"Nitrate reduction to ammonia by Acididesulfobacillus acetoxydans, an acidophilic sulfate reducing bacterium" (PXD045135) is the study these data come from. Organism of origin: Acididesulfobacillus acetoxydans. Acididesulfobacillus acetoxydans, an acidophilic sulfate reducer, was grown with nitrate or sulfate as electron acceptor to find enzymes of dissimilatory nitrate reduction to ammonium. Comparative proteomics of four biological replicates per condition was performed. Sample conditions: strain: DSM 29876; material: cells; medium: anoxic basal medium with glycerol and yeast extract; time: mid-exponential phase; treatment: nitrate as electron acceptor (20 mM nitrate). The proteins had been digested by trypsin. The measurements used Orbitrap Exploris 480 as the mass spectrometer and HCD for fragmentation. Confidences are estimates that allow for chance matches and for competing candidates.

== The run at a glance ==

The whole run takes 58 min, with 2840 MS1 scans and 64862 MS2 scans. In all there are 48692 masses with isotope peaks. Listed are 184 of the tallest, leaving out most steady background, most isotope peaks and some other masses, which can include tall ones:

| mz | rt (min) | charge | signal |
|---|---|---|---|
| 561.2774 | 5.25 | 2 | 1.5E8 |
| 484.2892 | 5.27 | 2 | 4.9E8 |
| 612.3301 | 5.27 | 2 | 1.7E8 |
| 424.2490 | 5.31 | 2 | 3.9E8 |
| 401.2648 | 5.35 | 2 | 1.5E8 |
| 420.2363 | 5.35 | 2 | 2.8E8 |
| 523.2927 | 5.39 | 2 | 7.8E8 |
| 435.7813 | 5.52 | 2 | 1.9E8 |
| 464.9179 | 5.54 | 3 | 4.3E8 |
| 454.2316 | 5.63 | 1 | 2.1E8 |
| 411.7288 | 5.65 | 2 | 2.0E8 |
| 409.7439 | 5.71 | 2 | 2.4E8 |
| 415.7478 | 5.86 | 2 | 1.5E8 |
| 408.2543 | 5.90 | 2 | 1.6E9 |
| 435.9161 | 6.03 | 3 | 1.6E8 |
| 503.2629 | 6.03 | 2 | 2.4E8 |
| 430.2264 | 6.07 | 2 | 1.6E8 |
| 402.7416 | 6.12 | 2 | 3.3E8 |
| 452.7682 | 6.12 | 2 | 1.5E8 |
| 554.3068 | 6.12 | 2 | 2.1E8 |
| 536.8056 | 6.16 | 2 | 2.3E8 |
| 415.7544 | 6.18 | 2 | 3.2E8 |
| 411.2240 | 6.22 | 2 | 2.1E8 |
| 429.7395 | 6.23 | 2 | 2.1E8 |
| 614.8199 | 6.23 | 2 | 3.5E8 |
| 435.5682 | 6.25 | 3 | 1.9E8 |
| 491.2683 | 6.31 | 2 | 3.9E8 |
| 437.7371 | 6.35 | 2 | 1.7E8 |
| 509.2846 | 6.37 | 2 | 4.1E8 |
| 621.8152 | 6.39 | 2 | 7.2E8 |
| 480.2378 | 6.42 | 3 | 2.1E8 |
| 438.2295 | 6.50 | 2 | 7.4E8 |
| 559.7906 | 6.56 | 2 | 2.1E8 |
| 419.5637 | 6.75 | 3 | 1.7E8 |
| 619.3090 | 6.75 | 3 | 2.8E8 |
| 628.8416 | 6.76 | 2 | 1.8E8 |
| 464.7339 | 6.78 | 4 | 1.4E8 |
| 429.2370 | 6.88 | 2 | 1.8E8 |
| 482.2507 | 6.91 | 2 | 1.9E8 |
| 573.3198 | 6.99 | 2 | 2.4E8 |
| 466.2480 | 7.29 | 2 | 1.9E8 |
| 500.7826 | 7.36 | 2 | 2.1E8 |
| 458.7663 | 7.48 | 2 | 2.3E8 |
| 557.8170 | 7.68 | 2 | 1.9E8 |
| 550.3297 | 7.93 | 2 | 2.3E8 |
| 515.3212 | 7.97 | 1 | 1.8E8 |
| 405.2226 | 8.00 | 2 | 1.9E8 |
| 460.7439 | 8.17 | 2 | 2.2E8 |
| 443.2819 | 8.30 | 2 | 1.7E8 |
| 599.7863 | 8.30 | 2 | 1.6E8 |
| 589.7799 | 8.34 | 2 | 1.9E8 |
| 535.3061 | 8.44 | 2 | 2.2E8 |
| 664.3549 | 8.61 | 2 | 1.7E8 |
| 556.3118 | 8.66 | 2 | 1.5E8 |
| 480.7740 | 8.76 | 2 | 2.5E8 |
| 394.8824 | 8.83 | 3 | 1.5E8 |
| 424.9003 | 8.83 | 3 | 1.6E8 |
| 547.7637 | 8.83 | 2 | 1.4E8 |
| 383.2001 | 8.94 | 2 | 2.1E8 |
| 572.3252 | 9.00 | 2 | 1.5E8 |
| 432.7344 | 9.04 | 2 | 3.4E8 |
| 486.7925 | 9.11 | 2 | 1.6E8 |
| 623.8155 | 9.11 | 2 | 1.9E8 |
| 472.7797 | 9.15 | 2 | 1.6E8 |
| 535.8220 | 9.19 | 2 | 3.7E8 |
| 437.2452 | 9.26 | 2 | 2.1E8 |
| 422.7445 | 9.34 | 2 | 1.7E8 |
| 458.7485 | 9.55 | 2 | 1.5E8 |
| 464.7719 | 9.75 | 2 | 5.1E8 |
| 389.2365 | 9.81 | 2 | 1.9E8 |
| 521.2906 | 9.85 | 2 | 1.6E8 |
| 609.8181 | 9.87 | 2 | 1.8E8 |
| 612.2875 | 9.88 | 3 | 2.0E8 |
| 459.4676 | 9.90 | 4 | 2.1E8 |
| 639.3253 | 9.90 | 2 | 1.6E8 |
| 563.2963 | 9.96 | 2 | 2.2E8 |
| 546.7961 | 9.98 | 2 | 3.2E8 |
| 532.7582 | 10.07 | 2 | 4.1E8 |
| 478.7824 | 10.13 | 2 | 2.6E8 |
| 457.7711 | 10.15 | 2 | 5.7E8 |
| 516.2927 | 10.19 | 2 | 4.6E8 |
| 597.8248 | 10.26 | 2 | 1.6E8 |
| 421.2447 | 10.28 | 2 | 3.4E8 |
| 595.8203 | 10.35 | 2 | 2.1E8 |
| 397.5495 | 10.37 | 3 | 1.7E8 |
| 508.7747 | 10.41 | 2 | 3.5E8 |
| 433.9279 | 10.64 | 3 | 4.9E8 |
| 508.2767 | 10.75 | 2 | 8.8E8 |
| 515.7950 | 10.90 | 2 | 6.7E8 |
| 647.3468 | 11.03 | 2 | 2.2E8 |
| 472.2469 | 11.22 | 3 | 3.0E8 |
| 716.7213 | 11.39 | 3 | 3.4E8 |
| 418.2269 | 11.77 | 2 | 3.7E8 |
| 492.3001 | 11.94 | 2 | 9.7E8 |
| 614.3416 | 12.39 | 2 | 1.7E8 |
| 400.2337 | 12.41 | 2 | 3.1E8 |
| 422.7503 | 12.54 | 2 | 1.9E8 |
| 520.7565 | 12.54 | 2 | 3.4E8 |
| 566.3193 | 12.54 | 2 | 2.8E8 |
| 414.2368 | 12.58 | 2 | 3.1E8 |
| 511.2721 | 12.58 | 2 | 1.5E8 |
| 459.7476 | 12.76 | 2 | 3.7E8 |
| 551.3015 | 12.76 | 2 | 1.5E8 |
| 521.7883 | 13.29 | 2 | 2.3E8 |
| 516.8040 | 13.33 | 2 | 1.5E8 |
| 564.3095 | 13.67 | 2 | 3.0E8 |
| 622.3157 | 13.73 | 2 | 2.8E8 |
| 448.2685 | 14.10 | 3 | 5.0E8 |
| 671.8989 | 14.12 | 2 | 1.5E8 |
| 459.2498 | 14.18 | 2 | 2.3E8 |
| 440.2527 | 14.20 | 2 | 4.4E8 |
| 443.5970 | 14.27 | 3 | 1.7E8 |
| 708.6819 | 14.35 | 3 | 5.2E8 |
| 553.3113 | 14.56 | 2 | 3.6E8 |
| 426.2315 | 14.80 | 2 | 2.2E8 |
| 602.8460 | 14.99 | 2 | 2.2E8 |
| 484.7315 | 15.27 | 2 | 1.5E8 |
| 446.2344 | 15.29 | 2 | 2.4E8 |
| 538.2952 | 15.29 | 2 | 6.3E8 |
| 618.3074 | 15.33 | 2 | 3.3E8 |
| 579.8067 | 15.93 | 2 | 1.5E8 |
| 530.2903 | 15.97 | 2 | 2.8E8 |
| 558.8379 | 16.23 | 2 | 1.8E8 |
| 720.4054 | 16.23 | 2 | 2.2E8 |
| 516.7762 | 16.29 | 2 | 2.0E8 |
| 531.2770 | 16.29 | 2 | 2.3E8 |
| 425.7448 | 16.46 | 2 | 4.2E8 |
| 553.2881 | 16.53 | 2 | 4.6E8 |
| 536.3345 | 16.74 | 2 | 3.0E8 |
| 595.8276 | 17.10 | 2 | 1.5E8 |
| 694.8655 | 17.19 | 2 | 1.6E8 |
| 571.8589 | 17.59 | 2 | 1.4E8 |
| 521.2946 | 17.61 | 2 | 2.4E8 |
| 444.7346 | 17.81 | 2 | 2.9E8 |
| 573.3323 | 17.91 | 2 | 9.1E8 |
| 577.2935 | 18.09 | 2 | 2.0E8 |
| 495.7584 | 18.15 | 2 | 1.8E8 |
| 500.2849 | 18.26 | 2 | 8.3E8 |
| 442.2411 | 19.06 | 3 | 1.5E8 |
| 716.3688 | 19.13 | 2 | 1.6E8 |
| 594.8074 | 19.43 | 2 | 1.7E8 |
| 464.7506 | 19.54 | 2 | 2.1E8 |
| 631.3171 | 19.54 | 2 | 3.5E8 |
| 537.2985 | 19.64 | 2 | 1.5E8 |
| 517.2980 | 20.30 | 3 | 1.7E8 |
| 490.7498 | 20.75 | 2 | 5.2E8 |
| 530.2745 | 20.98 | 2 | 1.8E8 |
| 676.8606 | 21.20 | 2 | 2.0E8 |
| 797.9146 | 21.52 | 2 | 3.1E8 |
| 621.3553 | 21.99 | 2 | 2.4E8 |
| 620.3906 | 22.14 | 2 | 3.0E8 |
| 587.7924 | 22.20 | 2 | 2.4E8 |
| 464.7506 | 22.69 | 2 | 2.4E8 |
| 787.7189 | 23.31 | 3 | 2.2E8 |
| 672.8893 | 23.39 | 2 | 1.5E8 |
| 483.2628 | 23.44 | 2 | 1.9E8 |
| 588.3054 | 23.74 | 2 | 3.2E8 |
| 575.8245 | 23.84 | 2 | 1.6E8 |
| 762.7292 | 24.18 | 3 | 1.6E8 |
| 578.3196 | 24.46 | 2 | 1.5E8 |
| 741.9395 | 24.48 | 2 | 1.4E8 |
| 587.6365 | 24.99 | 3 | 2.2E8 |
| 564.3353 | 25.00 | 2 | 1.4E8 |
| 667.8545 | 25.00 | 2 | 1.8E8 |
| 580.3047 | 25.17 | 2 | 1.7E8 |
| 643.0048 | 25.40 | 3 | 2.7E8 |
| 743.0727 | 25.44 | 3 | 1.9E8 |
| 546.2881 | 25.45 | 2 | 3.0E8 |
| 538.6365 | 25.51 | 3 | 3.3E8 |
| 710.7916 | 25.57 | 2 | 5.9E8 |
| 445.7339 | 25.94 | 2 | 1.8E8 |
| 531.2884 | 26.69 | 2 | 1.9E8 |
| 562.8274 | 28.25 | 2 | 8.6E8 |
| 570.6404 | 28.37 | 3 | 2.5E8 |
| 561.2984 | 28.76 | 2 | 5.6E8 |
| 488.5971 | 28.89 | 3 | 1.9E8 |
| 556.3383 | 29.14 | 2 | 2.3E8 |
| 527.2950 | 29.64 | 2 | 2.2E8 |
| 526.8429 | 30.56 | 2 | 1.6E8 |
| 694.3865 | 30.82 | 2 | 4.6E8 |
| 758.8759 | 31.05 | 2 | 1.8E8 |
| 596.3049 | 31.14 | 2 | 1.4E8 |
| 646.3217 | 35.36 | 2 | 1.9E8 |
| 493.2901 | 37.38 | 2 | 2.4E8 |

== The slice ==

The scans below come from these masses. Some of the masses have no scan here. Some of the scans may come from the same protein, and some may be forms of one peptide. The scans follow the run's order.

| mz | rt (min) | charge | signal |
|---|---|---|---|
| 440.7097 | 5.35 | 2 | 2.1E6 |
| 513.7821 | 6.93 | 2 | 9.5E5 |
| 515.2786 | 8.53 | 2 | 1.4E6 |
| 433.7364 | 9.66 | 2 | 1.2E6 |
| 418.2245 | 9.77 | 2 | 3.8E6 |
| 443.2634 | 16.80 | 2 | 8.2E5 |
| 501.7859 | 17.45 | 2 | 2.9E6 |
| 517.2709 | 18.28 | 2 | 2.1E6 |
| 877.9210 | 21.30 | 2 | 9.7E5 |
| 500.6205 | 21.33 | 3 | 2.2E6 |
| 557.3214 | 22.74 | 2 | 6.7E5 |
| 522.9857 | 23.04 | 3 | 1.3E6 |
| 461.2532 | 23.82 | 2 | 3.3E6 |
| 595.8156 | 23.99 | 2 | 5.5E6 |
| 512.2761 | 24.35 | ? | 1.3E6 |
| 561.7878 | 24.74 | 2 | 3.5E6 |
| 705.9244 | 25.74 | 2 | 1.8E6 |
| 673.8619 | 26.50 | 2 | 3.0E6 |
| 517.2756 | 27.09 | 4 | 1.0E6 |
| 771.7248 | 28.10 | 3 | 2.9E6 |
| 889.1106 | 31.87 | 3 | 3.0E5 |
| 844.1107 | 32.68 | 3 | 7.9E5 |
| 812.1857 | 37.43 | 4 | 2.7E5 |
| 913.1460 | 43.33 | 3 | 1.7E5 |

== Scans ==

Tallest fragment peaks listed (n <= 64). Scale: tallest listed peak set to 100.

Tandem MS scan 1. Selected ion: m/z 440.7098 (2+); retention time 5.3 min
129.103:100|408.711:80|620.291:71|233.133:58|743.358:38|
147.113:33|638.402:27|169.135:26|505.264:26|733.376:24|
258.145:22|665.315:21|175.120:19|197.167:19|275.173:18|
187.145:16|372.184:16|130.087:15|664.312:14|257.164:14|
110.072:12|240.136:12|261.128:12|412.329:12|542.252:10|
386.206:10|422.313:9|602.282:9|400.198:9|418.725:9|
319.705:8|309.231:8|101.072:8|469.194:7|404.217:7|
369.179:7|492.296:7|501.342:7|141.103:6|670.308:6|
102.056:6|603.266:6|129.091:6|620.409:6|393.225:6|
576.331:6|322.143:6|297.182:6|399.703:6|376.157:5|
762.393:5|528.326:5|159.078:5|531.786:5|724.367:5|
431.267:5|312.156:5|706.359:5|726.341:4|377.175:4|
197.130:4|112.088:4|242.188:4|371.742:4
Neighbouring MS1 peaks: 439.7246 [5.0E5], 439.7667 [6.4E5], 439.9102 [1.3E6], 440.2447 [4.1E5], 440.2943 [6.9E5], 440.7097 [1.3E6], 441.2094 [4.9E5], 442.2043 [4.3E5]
Suggested sequence: M(ox)LDTEQK
Estimated confidence: very high, 99%
Protein: Small ribosomal subunit protein uS15 (rpsO, A0A8S0VY29)
Annotated peaks: Q immonium = 101.072 | E immonium = 102.056 | y1-H2O = 129.103 | y1-NH3 = 130.087 | y1 = 147.113 | b2-CH4SO = 197.130 | a2 = 233.133 | y2-H2O = 257.164 | y2-NH3 = 258.145 | b2 = 261.128 | y2 = 275.173 | b3-CH4SO = 312.156 | b3 = 376.157 | y3-H2O = 386.206 | y3 = 404.217 | parent-CH4SO^2 = 408.711 | y4 = 505.264 | b5-CH4SO = 542.252 | y5-H2O = 602.282 | y5-NH3 = 603.266 | y5 = 620.291 | b6-CH4SO = 670.308 | y6 = 733.376

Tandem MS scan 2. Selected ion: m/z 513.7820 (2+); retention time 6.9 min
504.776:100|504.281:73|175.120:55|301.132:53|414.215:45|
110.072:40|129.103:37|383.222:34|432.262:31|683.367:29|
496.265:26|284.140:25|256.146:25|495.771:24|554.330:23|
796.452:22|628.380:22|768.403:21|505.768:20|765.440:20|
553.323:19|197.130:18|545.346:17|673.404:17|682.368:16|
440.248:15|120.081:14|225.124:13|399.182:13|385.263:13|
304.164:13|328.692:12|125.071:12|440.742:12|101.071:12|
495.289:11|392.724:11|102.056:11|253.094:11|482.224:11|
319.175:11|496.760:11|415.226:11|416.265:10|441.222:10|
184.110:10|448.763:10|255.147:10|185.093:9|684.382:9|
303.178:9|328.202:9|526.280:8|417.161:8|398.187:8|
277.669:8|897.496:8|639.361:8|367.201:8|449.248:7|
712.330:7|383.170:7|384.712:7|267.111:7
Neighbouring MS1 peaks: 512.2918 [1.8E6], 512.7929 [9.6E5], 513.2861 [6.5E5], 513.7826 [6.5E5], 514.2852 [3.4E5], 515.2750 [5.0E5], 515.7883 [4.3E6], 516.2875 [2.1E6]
Suggested sequence: (pyro)-QLEQIKER
Estimated confidence: high, 90%
Protein: Phosphoenolpyruvate-protein phosphotransferase (DEACI_0757, A0A8S0XV93)
Annotated peaks: Q immonium = 101.071 | E immonium = 102.056 | y1 = 175.120 | a2 = 197.130 | b2 = 225.124 | y2 = 304.164 | y5-H2O^2 = 328.202 | y5-NH3^2 = 328.692 | y6-H2O^2 = 392.724 | y3 = 432.262 | b4 = 482.224 | parent-H2O^2 = 504.776 | y4 = 545.346 | y5 = 673.404

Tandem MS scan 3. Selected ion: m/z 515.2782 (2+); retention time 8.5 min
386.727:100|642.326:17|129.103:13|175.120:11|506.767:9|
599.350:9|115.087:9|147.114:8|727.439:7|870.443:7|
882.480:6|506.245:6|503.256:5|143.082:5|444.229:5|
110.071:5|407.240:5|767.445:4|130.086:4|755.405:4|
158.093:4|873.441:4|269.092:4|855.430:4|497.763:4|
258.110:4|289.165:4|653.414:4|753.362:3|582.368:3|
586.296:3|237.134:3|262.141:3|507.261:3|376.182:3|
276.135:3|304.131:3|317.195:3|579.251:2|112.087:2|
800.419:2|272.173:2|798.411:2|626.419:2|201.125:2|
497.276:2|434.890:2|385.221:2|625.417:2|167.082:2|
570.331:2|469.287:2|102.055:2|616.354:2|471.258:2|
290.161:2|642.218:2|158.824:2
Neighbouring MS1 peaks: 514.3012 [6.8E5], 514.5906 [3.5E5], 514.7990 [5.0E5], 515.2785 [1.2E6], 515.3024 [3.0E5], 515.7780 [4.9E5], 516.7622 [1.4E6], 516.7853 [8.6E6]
Suggested sequence: AADLRDVGGR
Estimated confidence: very high, 99%
Protein: Phosphoenolpyruvate-protein phosphotransferase (DEACI_0757, A0A8S0XV93)
Annotated peaks: R-NH3 immonium = 112.087 | a2 = 115.087 | b2 = 143.082 | y1-NH3 = 158.093 | y1 = 175.120 | b3 = 258.110 | y3 = 289.165 | int DLR = 385.221 | y7^2 = 386.727 | y5 = 503.256 | parent-NH3^2 = 506.767 | b6 = 642.326 | y7-NH3 = 755.405 | b8 = 798.411 | b9 = 855.430 | y8-NH3 = 870.443

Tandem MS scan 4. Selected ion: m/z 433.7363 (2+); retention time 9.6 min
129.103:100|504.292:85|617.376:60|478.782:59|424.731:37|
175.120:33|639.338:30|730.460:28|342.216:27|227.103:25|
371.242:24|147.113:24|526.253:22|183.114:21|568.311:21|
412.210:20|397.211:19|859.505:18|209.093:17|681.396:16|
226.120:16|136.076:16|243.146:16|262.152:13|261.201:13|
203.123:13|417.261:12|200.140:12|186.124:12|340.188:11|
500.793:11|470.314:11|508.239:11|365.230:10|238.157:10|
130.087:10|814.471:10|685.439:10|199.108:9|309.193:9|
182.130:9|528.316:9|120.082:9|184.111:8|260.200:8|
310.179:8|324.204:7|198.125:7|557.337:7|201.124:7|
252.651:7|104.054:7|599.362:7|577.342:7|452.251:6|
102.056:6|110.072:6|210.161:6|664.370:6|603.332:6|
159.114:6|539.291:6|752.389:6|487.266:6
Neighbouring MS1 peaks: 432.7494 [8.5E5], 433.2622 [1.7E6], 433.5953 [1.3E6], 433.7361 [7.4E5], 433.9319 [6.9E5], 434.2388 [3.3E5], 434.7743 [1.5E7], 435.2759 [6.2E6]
Suggested sequence: QVIESYK
Estimated confidence: very high, 99%
Protein: Tetratricopeptide tpr 2 repeat protein (DEACI_0533, A0A8S0WWI7)
Annotated peaks: E immonium = 102.056 | y1-H2O = 129.103 | y1-NH3 = 130.087 | Y immonium = 136.076 | y1 = 147.113 | a2 = 200.140 | y2 = 310.179 | y3 = 397.211 | parent-H2O^2 = 424.731 | b4-H2O = 452.251 | y4-H2O = 508.239 | y4 = 526.253 | y5 = 639.338
Likely interfering peptide: NKVPEILSNKR (3+, m/z 433.26): y1 = 175.120 | b2 = 243.146 | b3 = 342.216 | y3 = 417.261 | y4 = 504.292 | b5 = 568.311 | y5 = 617.376 | b6 = 681.396 | y6 = 730.460 | y7 = 859.505

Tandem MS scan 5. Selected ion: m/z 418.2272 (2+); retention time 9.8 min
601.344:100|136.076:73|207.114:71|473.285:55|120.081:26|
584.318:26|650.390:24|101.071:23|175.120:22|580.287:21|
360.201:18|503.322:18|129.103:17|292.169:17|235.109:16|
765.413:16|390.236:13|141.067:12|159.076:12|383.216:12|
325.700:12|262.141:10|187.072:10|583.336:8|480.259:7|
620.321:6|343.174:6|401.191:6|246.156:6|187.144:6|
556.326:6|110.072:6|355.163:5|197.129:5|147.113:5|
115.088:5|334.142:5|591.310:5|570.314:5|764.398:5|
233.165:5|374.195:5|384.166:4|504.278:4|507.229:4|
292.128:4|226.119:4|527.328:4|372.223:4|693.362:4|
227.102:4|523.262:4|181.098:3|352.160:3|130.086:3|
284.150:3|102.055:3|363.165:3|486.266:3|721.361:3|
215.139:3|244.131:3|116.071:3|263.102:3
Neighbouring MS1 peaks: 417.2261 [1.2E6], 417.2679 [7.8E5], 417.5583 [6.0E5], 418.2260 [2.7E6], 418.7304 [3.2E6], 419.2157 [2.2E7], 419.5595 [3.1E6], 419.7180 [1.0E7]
Suggested sequence: AYQLNAR
Estimated confidence: very high, 99%
Protein: Flagella basal body rod protein (DEACI_0211, A0A8S0X6Z6)
Annotated peaks: Q immonium = 101.071 | Y immonium = 136.076 | y1 = 175.120 | a2 = 207.114 | b2 = 235.109 | y2 = 246.156 | int YQ = 292.128 | y3-NH3 = 343.174 | y3 = 360.201 | b3 = 363.165 | y6-NH3^2 = 374.195 | y4 = 473.285 | y5-NH3 = 584.318 | y5 = 601.344

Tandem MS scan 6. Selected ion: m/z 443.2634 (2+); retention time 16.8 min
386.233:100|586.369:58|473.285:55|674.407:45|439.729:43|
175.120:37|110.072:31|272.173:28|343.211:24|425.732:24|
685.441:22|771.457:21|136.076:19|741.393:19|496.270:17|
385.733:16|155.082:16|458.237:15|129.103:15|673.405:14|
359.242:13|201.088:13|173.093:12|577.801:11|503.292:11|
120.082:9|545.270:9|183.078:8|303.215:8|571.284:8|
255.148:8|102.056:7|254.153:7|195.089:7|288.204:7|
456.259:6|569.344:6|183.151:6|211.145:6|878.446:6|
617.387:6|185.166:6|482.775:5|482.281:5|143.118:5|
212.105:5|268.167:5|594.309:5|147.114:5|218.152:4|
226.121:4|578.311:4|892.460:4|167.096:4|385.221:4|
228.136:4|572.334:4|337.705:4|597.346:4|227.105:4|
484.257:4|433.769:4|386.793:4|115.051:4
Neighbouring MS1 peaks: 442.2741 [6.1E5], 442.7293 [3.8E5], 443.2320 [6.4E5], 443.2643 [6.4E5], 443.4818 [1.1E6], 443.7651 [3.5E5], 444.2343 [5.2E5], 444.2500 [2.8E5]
Suggested sequence: EAVLNAIR
Estimated confidence: very high, 99%
Protein: FAD dependent oxidoreductase (DEACI_1284, A0A8S0WX01)
Annotated peaks: a1 = 102.056 | a2 = 173.093 | y1 = 175.120 | b2-H2O = 183.078 | b2 = 201.088 | y2 = 288.204 | y3 = 359.242 | y4-NH3 = 456.259 | y4 = 473.285 | y5-NH3 = 569.344 | y5 = 586.369 | y6 = 685.441
Likely interfering peptide: LRDEGIGHLYASDAPR (4+, m/z 443.23): y2 = 272.173 | y3 = 343.211 | b3 = 385.221 | y4 = 458.237 | y5 = 545.270 | b5 = 571.284 | b7 = 741.393 | y8 = 892.460

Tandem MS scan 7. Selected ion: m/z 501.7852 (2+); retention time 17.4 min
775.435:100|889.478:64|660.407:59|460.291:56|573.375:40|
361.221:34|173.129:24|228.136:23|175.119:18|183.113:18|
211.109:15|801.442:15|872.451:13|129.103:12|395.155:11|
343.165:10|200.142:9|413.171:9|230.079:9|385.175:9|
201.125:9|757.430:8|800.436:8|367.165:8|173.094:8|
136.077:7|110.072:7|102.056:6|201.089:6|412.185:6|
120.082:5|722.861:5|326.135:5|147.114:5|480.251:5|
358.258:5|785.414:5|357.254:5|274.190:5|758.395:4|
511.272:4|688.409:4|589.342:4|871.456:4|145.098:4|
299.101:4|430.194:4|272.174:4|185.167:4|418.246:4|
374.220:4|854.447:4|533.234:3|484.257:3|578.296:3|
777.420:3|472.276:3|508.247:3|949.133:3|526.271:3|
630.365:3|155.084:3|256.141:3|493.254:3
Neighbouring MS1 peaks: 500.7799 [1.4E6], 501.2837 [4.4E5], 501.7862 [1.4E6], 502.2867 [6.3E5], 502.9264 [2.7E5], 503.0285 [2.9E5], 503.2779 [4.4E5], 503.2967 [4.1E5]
Suggested sequence: LNDSLVSVR
Estimated confidence: very high, 99%
Protein: Phosphoenolpyruvate-protein phosphotransferase (DEACI_0757, A0A8S0XV93)
Annotated peaks: int SL-CO = 173.129 | y1 = 175.119 | int SL-H2O = 183.113 | a2 = 200.142 | int SL = 201.125 | b2-NH3 = 211.109 | b2 = 228.136 | int ND = 230.079 | y2 = 274.190 | b3-NH3 = 326.135 | b3 = 343.165 | y3 = 361.221 | b4-H2O = 412.185 | b4-NH3 = 413.171 | b4 = 430.194 | y4 = 460.291 | y5 = 573.375 | y6 = 660.407 | y7-H2O = 757.430 | y7 = 775.435 | y8-NH3 = 872.451 | y8 = 889.478

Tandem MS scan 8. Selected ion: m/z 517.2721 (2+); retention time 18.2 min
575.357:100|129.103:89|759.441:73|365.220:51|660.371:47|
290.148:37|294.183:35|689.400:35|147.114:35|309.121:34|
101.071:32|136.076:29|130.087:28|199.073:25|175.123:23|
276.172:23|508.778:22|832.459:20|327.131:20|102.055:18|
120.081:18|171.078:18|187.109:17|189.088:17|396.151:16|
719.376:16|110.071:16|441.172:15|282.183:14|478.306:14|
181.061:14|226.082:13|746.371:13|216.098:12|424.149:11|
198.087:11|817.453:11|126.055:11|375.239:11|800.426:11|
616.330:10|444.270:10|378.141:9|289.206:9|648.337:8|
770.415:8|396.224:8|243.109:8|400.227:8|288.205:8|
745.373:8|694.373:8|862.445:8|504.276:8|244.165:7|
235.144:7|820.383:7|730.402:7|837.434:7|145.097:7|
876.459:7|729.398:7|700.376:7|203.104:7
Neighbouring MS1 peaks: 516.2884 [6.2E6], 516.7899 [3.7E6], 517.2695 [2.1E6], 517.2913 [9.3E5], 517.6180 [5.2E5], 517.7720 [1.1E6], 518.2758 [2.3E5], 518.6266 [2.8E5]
Suggested sequence: ESQNPLAFK
Estimated confidence: very high, 99%
Protein: Xylose isomerase (xylA, A0A8S0W9H5)
Annotated peaks: Q immonium = 101.071 | a1 = 102.055 | F immonium = 120.081 | y1-H2O = 129.103 | y1-NH3 = 130.087 | y1 = 147.114 | a2 = 189.088 | b2-H2O = 199.073 | y2-H2O = 276.172 | int PLA = 282.183 | y2 = 294.183 | b3-H2O = 327.131 | y3 = 365.220 | int NPLA = 396.224 | b4-H2O = 441.172 | y4 = 478.306 | y5 = 575.357 | y6 = 689.400 | y7-NH3 = 800.426 | y7 = 817.453

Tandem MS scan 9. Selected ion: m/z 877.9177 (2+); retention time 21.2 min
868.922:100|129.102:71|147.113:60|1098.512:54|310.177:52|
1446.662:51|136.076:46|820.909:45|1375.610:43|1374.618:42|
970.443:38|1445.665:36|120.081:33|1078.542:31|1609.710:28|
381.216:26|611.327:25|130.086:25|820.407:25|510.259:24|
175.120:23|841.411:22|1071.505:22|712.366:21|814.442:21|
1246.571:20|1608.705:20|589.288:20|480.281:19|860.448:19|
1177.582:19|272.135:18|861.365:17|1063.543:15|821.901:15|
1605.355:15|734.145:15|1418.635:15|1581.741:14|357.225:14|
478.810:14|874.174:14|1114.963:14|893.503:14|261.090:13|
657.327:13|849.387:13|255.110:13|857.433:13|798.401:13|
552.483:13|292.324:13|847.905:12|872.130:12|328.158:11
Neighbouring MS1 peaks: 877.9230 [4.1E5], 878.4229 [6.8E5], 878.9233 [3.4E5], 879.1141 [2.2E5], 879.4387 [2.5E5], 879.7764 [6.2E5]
Suggested sequence: DRLPTEEEQFEAYK
Estimated confidence: very high, 99%
Protein: Phosphoenolpyruvate-protein phosphotransferase (DEACI_0757, A0A8S0XV93)
Annotated peaks: F immonium = 120.081 | y1-H2O = 129.102 | y1-NH3 = 130.086 | Y immonium = 136.076 | y1 = 147.113 | b2-NH3 = 255.110 | b2 = 272.135 | y2 = 310.177 | a3 = 357.225 | y3 = 381.216 | y4 = 510.259 | y5 = 657.327 | b6 = 712.366 | y13^2 = 820.407 | y13^2 13C = 820.909 | b7 = 841.411 | parent-H2O^2 = 868.922 | b8 = 970.443 | b9 = 1098.512 | b11 = 1374.618 | b12 = 1445.665 | b12 13C = 1446.662

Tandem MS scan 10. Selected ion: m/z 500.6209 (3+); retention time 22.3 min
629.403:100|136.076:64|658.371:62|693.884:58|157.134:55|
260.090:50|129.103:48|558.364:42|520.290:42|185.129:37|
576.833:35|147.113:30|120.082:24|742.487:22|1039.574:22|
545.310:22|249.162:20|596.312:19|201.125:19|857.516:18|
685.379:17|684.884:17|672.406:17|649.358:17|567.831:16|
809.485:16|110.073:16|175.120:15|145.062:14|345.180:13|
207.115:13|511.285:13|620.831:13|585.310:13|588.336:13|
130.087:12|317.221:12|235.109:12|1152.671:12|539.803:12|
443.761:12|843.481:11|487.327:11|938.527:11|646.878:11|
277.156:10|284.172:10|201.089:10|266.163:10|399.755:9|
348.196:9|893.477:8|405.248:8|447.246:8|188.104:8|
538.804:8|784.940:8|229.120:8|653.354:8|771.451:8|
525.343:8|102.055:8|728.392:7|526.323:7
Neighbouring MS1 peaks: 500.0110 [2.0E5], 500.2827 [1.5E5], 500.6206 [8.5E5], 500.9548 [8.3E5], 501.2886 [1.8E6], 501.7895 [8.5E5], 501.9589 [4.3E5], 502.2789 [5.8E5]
Suggested sequence: IAYLTEHFKLHK
Estimated confidence: very high, 99%
Protein: Small ribosomal subunit protein uS15 (rpsO, A0A8S0VY29)
Annotated peaks: E immonium = 102.055 | H immonium = 110.073 | F immonium = 120.082 | y1-H2O = 129.103 | y1-NH3 = 130.087 | Y immonium = 136.076 | y1 = 147.113 | a2 = 157.134 | b2 = 185.129 | int AY-CO = 207.115 | int AY = 235.109 | int YL-CO = 249.162 | y2-H2O = 266.163 | int YL = 277.156 | y2 = 284.172 | b3 = 348.196 | y6^2 = 405.248 | y8-H2O^2 = 511.285 | y8^2 = 520.290 | y4 = 525.343 | y9-H2O^2 = 567.831 | y9^2 = 576.833 | y10-H2O^2 = 649.358 | y10^2 = 658.371 | y11-H2O^2 = 684.884 | y11-NH3^2 = 685.379 | y11^2 = 693.884 | y6 = 809.485 | y7 = 938.527 | y8 = 1039.574 | y9 = 1152.671
Likely interfering peptide: SGDIAAAVGLK (2+, m/z 501.29): b2 = 145.062 | b3 = 260.090 | y3 = 317.221 | y5 = 487.327 | y6 = 558.364 | y7 = 629.403 | y8 = 742.487 | y9 = 857.516

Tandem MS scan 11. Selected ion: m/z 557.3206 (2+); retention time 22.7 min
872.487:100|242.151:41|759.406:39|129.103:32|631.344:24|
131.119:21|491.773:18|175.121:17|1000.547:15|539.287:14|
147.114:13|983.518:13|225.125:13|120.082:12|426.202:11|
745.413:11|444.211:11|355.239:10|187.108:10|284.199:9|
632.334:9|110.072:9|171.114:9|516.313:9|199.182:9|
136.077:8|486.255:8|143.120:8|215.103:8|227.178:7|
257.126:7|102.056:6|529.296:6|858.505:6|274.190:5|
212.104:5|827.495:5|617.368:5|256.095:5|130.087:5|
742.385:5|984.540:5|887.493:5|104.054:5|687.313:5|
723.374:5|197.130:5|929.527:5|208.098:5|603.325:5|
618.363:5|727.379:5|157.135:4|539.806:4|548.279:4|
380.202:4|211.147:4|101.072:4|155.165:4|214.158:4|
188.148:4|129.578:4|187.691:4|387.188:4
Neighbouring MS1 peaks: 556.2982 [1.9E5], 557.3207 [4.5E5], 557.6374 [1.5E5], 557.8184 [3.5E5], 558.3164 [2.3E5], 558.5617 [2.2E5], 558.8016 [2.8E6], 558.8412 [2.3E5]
Suggested sequence: IQLQDELVR
Estimated confidence: very high, 98%
Protein: Quaternary amine transport ATP-binding protein (DEACI_1365, A0A8S0XWH2)
Annotated peaks: Q immonium = 101.072 | E immonium = 102.056 | y1 = 175.121 | a2 = 214.158 | b2-NH3 = 225.125 | b2 = 242.151 | y2 = 274.190 | b3 = 355.239 | y6^2 = 380.202 | y8-H2O^2 = 491.773 | y4 = 516.313 | y5 = 631.344 | b6 = 727.379 | y6-NH3 = 742.385 | y6 = 759.406 | y7 = 872.487 | y8-NH3 = 983.518 | y8 = 1000.547

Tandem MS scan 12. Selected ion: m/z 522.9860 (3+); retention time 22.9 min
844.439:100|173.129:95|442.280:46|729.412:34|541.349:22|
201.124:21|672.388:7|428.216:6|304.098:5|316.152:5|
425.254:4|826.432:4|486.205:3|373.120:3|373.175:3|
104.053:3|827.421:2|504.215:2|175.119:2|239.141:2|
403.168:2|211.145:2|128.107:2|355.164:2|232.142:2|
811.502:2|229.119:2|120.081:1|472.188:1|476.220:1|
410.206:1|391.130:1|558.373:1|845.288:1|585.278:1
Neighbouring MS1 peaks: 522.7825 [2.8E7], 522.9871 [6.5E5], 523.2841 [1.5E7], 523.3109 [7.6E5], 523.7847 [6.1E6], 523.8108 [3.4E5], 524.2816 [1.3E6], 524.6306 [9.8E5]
Suggested sequence: SLRLEPEALALAKR
Estimated confidence: low, 60%
Alternatives: something unlisted - low, 40%
Protein: DGC (DEACI_1462, A0A8S0WYJ3), if the peptide is right
Annotated peaks: a2 = 173.129 | y1 = 175.119 | b2 = 201.124 | y5-NH3 = 541.349 | y5 = 558.373
Likely interfering peptide: SIDGMVPIGR (2+, m/z 522.78): y2 = 232.142 | b3 = 316.152 | b4 = 373.175 | y4 = 442.280 | b5 = 504.215 | y6 = 672.388 | y7 = 729.412 | y8 = 844.439

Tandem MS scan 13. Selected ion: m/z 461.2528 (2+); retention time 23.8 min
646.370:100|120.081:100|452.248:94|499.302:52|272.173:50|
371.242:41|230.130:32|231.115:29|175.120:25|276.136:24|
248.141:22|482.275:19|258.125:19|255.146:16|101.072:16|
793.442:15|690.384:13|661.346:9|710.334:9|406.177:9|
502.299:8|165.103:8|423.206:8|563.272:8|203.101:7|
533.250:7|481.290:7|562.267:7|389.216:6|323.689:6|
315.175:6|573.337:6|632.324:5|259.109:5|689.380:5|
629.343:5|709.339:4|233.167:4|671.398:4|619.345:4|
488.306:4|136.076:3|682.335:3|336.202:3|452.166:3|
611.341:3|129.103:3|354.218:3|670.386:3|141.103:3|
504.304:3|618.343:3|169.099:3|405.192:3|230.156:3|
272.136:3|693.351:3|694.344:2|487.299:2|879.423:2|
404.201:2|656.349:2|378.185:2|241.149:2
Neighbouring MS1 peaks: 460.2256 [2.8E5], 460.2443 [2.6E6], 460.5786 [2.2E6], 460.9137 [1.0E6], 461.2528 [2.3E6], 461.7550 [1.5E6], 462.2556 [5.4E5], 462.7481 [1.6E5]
Suggested sequence: QFFQVPR
Estimated confidence: very high, 99%
Protein: Penicillin binding protein transpeptidase domain (DEACI_0086, A0A8S0WKL6)
Annotated peaks: a1 = 101.072 | F immonium = 120.081 | y1 = 175.120 | a2 = 248.141 | y2-NH3 = 255.146 | b2-H2O = 258.125 | b2-NH3 = 259.109 | y2 = 272.173 | b2 = 276.136 | y5-NH3^2 = 315.175 | y5^2 = 323.689 | y3-NH3 = 354.218 | y3 = 371.242 | b3-H2O = 405.192 | b3-NH3 = 406.177 | b3 = 423.206 | parent-H2O^2 = 452.248 | y4-H2O = 481.290 | y4-NH3 = 482.275 | y4 = 499.302 | b4-H2O = 533.250 | y5-NH3 = 629.343 | b5-H2O = 632.324 | y5 = 646.370 | y6 = 793.442
Likely interfering peptide: FREEFPAIVDR (3+, m/z 460.24): y3 = 389.216 | y4 = 502.299 | b4 = 562.267 | y5 = 573.337 | b5 = 709.339

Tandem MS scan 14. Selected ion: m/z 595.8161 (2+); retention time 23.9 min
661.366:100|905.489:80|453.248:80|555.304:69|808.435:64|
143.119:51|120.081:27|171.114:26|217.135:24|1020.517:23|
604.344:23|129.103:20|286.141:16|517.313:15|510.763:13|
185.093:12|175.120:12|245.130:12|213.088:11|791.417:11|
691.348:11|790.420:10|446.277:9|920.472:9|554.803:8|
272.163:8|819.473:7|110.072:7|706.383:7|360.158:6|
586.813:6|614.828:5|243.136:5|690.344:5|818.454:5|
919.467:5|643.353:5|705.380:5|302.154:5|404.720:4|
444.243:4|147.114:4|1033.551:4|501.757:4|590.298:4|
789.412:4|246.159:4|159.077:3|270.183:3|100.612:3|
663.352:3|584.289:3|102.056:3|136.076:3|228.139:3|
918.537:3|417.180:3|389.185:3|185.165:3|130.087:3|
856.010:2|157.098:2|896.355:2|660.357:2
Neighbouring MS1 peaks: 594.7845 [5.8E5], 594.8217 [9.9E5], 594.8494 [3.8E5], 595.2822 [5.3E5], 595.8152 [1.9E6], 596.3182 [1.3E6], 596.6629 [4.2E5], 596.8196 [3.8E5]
Suggested sequence: GIDPFGSATVAR
Estimated confidence: very high, 99%
Protein: Xylose isomerase (xylA, A0A8S0W9H5)
Annotated peaks: F immonium = 120.081 | a2 = 143.119 | int SA = 159.077 | b2 = 171.114 | y1 = 175.120 | int DP-CO = 185.093 | int DP = 213.088 | int PF-CO = 217.135 | int PF = 245.130 | y2 = 246.159 | int ATV = 272.163 | b3 = 286.141 | int PFG = 302.154 | int DPF = 360.158 | int PFGS = 389.185 | y8^2 = 404.720 | int DPFG = 417.180 | y9-H2O^2 = 444.243 | y4 = 446.277 | y9^2 = 453.248 | y10-H2O^2 = 501.757 | y10^2 = 510.763 | y5 = 517.313 | parent-H2O^2 = 586.813 | y6 = 604.344 | y7-H2O = 643.353 | y7 = 661.366 | y8-H2O = 790.420 | y8 = 808.435 | y9 = 905.489 | y10 = 1020.517

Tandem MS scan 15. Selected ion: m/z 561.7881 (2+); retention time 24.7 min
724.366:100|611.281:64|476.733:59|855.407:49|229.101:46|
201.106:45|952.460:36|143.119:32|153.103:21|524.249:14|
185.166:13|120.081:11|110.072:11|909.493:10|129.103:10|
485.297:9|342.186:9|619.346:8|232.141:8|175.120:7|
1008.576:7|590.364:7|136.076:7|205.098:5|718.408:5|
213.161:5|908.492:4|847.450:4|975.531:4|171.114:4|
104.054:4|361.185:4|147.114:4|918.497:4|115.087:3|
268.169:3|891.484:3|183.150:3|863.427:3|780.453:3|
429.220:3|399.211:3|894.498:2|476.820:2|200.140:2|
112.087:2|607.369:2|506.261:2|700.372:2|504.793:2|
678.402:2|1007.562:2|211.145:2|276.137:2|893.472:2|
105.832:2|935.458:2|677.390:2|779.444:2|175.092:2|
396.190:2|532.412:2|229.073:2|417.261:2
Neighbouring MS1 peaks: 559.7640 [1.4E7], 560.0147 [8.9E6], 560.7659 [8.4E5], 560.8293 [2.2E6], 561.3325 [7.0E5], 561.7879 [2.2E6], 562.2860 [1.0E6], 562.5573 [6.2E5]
Suggested sequence: GIPMISYEGR
Estimated confidence: very high, 99%
Protein: Xylose isomerase (xylA, A0A8S0W9H5)
Annotated peaks: M immonium = 104.054 | R-NH3 immonium = 112.087 | Y immonium = 136.076 | a2 = 143.119 | b2-H2O = 153.103 | b2 = 171.114 | y1 = 175.120 | int IP-CO = 183.150 | int PM-CO = 201.106 | int IP = 211.145 | int PM = 229.101 | y2 = 232.141 | b3 = 268.169 | int IPM = 342.186 | y3 = 361.185 | b4 = 399.211 | int PMIS = 429.220 | y8^2 = 476.733 | y4 = 524.249 | y5 = 611.281 | y6 = 724.366 | y7 = 855.407 | y8 = 952.460

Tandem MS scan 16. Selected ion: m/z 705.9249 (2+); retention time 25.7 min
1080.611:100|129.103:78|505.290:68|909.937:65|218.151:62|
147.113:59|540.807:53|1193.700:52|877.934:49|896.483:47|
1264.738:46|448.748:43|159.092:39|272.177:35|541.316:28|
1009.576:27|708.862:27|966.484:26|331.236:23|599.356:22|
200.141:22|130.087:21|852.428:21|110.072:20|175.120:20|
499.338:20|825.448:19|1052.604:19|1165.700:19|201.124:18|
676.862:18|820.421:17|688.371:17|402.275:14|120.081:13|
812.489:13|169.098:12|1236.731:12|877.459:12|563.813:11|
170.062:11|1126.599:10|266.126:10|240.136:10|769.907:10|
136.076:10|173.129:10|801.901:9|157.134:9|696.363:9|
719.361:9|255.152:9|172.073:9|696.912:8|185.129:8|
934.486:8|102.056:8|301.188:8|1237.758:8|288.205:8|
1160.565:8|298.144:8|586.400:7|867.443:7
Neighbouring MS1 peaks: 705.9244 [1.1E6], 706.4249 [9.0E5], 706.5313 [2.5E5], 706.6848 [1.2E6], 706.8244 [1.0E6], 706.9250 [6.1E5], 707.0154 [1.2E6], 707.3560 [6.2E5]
Suggested sequence: SLRLEPEALALAK
Estimated confidence: very high, 99%
Protein: DGC (DEACI_1462, A0A8S0WYJ3)
Annotated peaks: E immonium = 102.056 | y1-H2O = 129.103 | y1-NH3 = 130.087 | y1 = 147.113 | int AL-CO = 157.134 | a2 = 173.129 | int AL = 185.129 | y2-H2O = 200.141 | b2 = 201.124 | y2 = 218.151 | int PEA = 298.144 | y3 = 331.236 | y4 = 402.275 | b8^2 = 448.748 | b9^2 = 505.290 | b10^2 = 540.807 | y6 = 586.400 | b5 = 599.356 | parent-H2O^2 = 696.912 | y8 = 812.489 | b7 = 825.448 | b8 = 896.483 | b9 = 1009.576 | b10 = 1080.611 | a11 = 1165.700 | b11 = 1193.700 | a12 = 1236.731 | b12 = 1264.738

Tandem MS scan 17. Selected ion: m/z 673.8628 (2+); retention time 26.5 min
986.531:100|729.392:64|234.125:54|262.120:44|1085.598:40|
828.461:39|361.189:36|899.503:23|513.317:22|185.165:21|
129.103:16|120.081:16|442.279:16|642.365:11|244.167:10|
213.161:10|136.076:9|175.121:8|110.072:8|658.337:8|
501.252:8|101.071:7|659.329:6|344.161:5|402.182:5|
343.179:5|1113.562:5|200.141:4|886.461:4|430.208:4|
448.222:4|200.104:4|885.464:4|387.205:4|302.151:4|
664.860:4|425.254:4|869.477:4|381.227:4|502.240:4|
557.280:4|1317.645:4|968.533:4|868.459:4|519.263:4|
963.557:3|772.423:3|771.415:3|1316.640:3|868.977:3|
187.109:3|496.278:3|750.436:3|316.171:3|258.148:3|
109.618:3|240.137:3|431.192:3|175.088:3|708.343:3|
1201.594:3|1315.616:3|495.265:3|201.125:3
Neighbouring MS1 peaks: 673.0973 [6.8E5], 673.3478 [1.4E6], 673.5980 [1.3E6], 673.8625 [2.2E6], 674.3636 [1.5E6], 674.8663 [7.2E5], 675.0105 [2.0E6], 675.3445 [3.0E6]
Suggested sequence: NFVSAVSEAPLGR
Estimated confidence: very high, 99%
Protein: Binding-protein-dependent transport system inner membrane component (DEACI_1309, A0A8S0XB19)
Annotated peaks: F immonium = 120.081 | y1 = 175.121 | int VS = 187.109 | a2 = 234.125 | int VSA-H2O = 240.137 | int VSA = 258.148 | b2 = 262.120 | b3-H2O = 343.179 | b3-NH3 = 344.161 | b3 = 361.189 | y4-NH3 = 425.254 | b4-H2O = 430.208 | b4-NH3 = 431.192 | y4 = 442.279 | b4 = 448.222 | b5-H2O = 501.252 | y5 = 513.317 | b5 = 519.263 | y6 = 642.365 | parent-H2O^2 = 664.860 | y7 = 729.392 | y8 = 828.461 | y9 = 899.503 | y10 = 986.531 | y11 = 1085.598
Likely interfering peptide: IVVM(ox)KDGFIQQVDSPMNLYNHPK (4+, m/z 673.10): b2 = 213.161 | y2 = 244.167 | y3 = 381.227 | y5 = 658.337 | y6 = 771.415 | y7 = 885.464 | y9 = 1113.562 | y11 = 1315.616

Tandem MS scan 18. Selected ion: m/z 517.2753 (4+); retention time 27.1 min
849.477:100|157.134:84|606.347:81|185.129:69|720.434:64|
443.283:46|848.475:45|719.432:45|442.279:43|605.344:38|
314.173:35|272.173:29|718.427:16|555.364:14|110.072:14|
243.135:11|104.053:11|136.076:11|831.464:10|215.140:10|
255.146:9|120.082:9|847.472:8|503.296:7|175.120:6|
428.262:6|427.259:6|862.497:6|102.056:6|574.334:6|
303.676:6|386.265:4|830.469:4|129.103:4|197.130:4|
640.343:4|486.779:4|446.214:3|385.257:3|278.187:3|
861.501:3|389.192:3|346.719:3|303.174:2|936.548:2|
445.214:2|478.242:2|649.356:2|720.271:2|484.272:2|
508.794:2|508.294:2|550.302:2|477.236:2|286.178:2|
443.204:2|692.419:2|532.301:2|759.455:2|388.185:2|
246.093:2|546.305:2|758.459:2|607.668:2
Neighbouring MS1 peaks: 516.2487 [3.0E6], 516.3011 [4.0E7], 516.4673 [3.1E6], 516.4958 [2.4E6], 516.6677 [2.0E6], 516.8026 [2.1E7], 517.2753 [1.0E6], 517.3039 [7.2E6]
Suggested sequence: MNEGIAHLYTPFHPAVLR
Estimated confidence: high, 90%
Protein: Phosphoenolpyruvate-protein phosphotransferase (DEACI_0757, A0A8S0XV93)
Annotated peaks: E immonium = 102.056 | M immonium = 104.053 | H immonium = 110.072 | F immonium = 120.082 | Y immonium = 136.076 | y1 = 175.120 | b2 = 246.093 | y5^2 = 278.187 | y6^2 = 346.719 | y12^3 = 484.272 | y5 = 555.364 | y16^3 = 607.668 | y6 = 692.419 | y8 = 936.548
Likely interfering peptide: ALELYGIPR (2+, m/z 516.30): b2 = 185.129 | y2 = 272.173 | b3 = 314.173 | y3 = 385.257 | b4 = 427.259 | y4 = 442.279 | y5 = 605.344 | y6 = 718.427 | y7 = 847.472

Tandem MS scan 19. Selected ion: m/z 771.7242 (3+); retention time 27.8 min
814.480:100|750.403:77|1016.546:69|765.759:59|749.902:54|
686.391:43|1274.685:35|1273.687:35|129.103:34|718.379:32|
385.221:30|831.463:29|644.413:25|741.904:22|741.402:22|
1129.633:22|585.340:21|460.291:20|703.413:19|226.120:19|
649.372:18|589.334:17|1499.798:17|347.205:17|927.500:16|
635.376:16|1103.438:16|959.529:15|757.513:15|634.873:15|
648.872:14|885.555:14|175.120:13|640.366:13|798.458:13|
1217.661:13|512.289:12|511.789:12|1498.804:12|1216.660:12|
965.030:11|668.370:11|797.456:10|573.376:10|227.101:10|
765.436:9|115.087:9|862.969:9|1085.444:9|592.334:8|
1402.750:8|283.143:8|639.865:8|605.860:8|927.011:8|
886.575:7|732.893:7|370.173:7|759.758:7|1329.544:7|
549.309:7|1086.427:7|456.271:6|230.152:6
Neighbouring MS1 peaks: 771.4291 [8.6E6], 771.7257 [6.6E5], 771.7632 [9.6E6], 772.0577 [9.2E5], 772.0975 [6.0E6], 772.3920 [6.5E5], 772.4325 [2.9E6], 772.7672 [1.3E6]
Suggested sequence: YQQHEGDTGSPEVQIALLTAR
Estimated confidence: high, 90%
Protein: Small ribosomal subunit protein uS15 (rpsO, A0A8S0VY29)
Annotated peaks: y1 = 175.120 | y3 = 347.205 | y4 = 460.291 | y5 = 573.376 | y11^2 = 605.860 | y6 = 644.413 | y12^2 = 649.372 | y8 = 885.555 | b10-H2O = 1085.444 | b10-NH3 = 1086.427 | b10 = 1103.438 | b12 = 1329.544
Likely interfering peptide: RLDSLTKPQGSLGQLEEIATR (3+, m/z 771.43): b3 = 385.221 | b5 = 585.340 | y5 = 589.334 | b6 = 686.391 | y6 = 718.379 | b7 = 814.480 | y7 = 831.463 | y9 = 1016.546 | y10 = 1129.633 | y11 = 1216.660 | y12 = 1273.687

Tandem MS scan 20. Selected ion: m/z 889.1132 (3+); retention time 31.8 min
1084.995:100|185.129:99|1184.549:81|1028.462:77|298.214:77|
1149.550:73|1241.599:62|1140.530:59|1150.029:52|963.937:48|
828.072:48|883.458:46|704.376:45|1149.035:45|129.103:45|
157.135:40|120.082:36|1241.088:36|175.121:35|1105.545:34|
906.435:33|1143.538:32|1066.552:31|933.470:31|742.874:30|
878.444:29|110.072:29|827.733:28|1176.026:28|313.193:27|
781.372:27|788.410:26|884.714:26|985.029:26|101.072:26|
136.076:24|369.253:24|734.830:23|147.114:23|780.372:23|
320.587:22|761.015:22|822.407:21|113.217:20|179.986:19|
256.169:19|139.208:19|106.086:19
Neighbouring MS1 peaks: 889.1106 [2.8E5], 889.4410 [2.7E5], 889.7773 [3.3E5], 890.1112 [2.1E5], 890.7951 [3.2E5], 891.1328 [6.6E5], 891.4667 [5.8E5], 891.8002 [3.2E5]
Suggested sequence: LALAQLEDSYRHSDFGGTPLSEMK
Estimated confidence: high, 90%
Protein: Tetratricopeptide tpr 2 repeat protein (DEACI_0533, A0A8S0WWI7)
Annotated peaks: Q immonium = 101.072 | H immonium = 110.072 | F immonium = 120.082 | y1-H2O = 129.103 | Y immonium = 136.076 | y1 = 147.114 | a2 = 157.135 | b2 = 185.129 | b3 = 298.214 | b4 = 369.253 | y6 = 704.376 | b13^2 = 742.874 | y14^2 = 781.372 | y22^3 = 827.733 | y22^3 13C = 828.072 | y16^2 = 906.435 | y17^2 = 963.937 | y18^2 = 1028.462 | y19^2 = 1084.995 | y20-NH3^2 = 1140.530 | y20^2 = 1149.035 | y21-NH3^2 = 1176.026 | y21^2 = 1184.549 | y22^2 = 1241.088 | y22^2 13C = 1241.599

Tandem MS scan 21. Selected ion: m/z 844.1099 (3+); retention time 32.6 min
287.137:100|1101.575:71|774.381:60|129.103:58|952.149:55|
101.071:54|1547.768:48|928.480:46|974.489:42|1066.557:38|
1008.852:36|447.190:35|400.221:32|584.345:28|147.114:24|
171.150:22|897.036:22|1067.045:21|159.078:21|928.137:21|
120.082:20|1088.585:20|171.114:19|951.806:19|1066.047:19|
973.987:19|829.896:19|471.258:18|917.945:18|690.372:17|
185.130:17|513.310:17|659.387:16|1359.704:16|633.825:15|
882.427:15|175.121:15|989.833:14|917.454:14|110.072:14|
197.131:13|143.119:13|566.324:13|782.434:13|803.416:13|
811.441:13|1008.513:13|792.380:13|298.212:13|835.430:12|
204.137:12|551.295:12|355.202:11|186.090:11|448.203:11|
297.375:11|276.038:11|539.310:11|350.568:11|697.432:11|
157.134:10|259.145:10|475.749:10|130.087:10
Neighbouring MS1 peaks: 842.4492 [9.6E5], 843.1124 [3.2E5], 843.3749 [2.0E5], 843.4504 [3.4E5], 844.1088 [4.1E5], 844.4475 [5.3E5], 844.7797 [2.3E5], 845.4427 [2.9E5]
Suggested sequence: TGQILALASQPSFDPNSLDKNWK
Estimated confidence: high, 90%
Protein: Penicillin binding protein transpeptidase domain (DEACI_0086, A0A8S0WKL6)
Annotated peaks: Q immonium = 101.071 | F immonium = 120.082 | y1-H2O = 129.103 | y1-NH3 = 130.087 | y1 = 147.114 | b2 = 159.078 | a3 = 259.145 | b3 = 287.137 | b4 = 400.221 | int PSFD = 447.190 | int LDKN = 471.258 | b5 = 513.310 | y9^2 = 551.295 | b6-H2O = 566.324 | b6 = 584.345 | y5 = 690.372 | b7 = 697.432 | y13^2 = 774.381 | y14-NH3^2 = 829.896 | y16^2 = 917.454 | y17^2 = 973.987 | y17^2 13C = 974.489 | y19^2 = 1066.047 | y19^2 13C = 1066.557 | y9 = 1101.575 | y13 = 1547.768

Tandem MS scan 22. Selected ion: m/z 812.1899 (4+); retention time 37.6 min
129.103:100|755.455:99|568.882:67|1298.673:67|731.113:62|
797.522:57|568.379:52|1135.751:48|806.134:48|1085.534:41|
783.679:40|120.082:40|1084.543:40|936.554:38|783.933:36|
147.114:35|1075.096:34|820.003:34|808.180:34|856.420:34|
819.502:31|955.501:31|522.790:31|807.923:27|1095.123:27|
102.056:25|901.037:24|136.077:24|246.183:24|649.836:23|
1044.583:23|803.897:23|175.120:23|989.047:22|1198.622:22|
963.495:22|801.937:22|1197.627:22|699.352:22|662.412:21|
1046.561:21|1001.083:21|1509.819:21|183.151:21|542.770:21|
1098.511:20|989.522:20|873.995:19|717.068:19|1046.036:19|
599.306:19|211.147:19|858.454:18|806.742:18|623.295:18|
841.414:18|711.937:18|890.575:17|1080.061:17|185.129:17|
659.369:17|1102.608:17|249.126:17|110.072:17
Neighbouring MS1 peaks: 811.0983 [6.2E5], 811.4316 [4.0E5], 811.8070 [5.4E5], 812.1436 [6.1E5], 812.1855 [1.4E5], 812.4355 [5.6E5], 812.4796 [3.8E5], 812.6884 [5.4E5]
Suggested sequence: DRLPTEEEQFEAYKSVLATMAPRPVVIR
Estimated confidence: high, 90%
Protein: Phosphoenolpyruvate-protein phosphotransferase (DEACI_0757, A0A8S0XV93)
Annotated peaks: E immonium = 102.056 | F immonium = 120.082 | Y immonium = 136.077 | y1 = 175.120 | b10^2 = 623.295 | y12^2 = 662.412 | y13^2 = 711.937 | y14^2 = 755.455 | parent-NH3^4 = 807.923 | parent-NH3^4 13C = 808.180 | y15^2 = 819.502 | y15^2 13C = 820.003 | b7 = 841.414 | y16^2 = 901.037 | y17^2 = 936.554 | y18^2 = 1001.083 | b9 = 1098.511
Likely interfering peptide: AGDLRVEDVELTPLKPLEVLVK (3+, m/z 811.81): y1 = 147.114 | y2 = 246.183 | y7 = 797.522 | b8 = 856.420 | y10 = 1135.751 | b11 = 1197.627 | b12 = 1298.673

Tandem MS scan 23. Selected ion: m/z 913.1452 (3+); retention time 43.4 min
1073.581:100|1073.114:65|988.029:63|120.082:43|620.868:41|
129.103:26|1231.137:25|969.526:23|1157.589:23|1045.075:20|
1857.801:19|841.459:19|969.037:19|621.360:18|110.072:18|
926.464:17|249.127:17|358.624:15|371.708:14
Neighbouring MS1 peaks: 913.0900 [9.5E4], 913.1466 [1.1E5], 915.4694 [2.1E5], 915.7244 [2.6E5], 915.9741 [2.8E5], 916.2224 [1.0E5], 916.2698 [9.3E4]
Suggested sequence: FEDSIGIFPEFVDGN(deam)GVLRLPTTGR
Estimated confidence: very low, 20%
Alternatives: FEDSIGIFPEFVDGNGVLRLPTTGR isolated at M+1 - very low, 10%; something unlisted - moderate, 70%
The extra dalton could be deamidation or an isotope peak.
Protein: FAD dependent oxidoreductase (DEACI_1284, A0A8S0WX01), if the peptide is right
Annotated peaks under the best match: F immonium = 120.082 | a2 = 249.127 | y12^2 = 621.360 | y19^2 = 1045.075 | y20^2 = 1073.581 | y23^2 = 1231.137

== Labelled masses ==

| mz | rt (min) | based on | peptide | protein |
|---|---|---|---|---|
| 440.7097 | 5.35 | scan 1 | M(ox)LDTEQK | rpsO |
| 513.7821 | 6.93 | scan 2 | (pyro)-QLEQIKER | Phosphoenolpyruvate-protein phosphotransferase (A0A8S0XV93) |
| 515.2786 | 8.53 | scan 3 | AADLRDVGGR | Phosphoenolpyruvate-protein phosphotransferase (A0A8S0XV93) |
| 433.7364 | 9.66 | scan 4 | QVIESYK | Tetratricopeptide tpr 2 repeat protein (A0A8S0WWI7) |
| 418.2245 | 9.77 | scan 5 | AYQLNAR | Flagella basal body rod protein (A0A8S0X6Z6) |
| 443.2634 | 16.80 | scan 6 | EAVLNAIR | FAD dependent oxidoreductase (A0A8S0WX01) |
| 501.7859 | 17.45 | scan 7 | LNDSLVSVR | Phosphoenolpyruvate-protein phosphotransferase (A0A8S0XV93) |
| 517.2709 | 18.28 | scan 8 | ESQNPLAFK | xylA |
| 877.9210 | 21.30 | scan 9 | DRLPTEEEQFEAYK | Phosphoenolpyruvate-protein phosphotransferase (A0A8S0XV93) |
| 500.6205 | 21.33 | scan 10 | IAYLTEHFKLHK | rpsO |
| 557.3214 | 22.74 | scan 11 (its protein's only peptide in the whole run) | IQLQDELVR | Quaternary amine transport ATP-binding protein (A0A8S0XWH2) (rests on one peptide) |
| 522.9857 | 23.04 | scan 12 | SLRLEPEALALAKR (uncertain) | DGC (A0A8S0WYJ3), if the peptide is right |
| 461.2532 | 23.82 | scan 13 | QFFQVPR | Penicillin binding protein transpeptidase domain (A0A8S0WKL6) |
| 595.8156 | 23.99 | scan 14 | GIDPFGSATVAR | xylA |
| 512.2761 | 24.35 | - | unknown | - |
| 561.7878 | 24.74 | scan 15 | GIPMISYEGR | xylA |
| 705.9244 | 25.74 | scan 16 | SLRLEPEALALAK | DGC (A0A8S0WYJ3) |
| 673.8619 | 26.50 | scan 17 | NFVSAVSEAPLGR | Binding-protein-dependent transport system inner membrane component (A0A8S0XB19) |
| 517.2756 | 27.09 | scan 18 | MNEGIAHLYTPFHPAVLR | Phosphoenolpyruvate-protein phosphotransferase (A0A8S0XV93) |
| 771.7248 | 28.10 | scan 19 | YQQHEGDTGSPEVQIALLTAR | rpsO |
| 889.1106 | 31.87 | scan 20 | LALAQLEDSYRHSDFGGTPLSEMK | Tetratricopeptide tpr 2 repeat protein (A0A8S0WWI7) |
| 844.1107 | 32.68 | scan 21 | TGQILALASQPSFDPNSLDKNWK | Penicillin binding protein transpeptidase domain (A0A8S0WKL6) |
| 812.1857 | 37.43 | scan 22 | DRLPTEEEQFEAYKSVLATMAPRPVVIR | Phosphoenolpyruvate-protein phosphotransferase (A0A8S0XV93) |
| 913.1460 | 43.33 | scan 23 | FEDSIGIFPEFVDGN(deam)GVLRLPTTGR (only a guess) | FAD dependent oxidoreductase (A0A8S0WX01), if the peptide is right |

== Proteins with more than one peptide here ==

- Scans 1, 10 and 19: 3 peptides of Small ribosomal subunit protein uS15 (rpsO, A0A8S0VY29). These scans cover residues 1-7 and 14-46 of its 88 residues.
- Scans 2, 3, 7, 9, 18 and 22: 6 peptides of Phosphoenolpyruvate-protein phosphotransferase (DEACI_0757, A0A8S0XV93). These scans cover residues 40-48, 50-57, 122-131, 300-327 and 461-478 of its 565 residues.
- Scans 4 and 20: 2 peptides of Tetratricopeptide tpr 2 repeat protein (DEACI_0533, A0A8S0WWI7). These scans cover residues 108-114 and 155-178 of its 233 residues.
- Scans 8, 14 and 15: 3 peptides of Xylose isomerase (xylA, A0A8S0W9H5). These scans cover residues 7-25 and 56-67 of its 439 residues.
- Scans 13 and 21: 2 peptides of Penicillin binding protein transpeptidase domain (DEACI_0086, A0A8S0WKL6). These scans cover residues 112-118 and 153-175 of its 459 residues.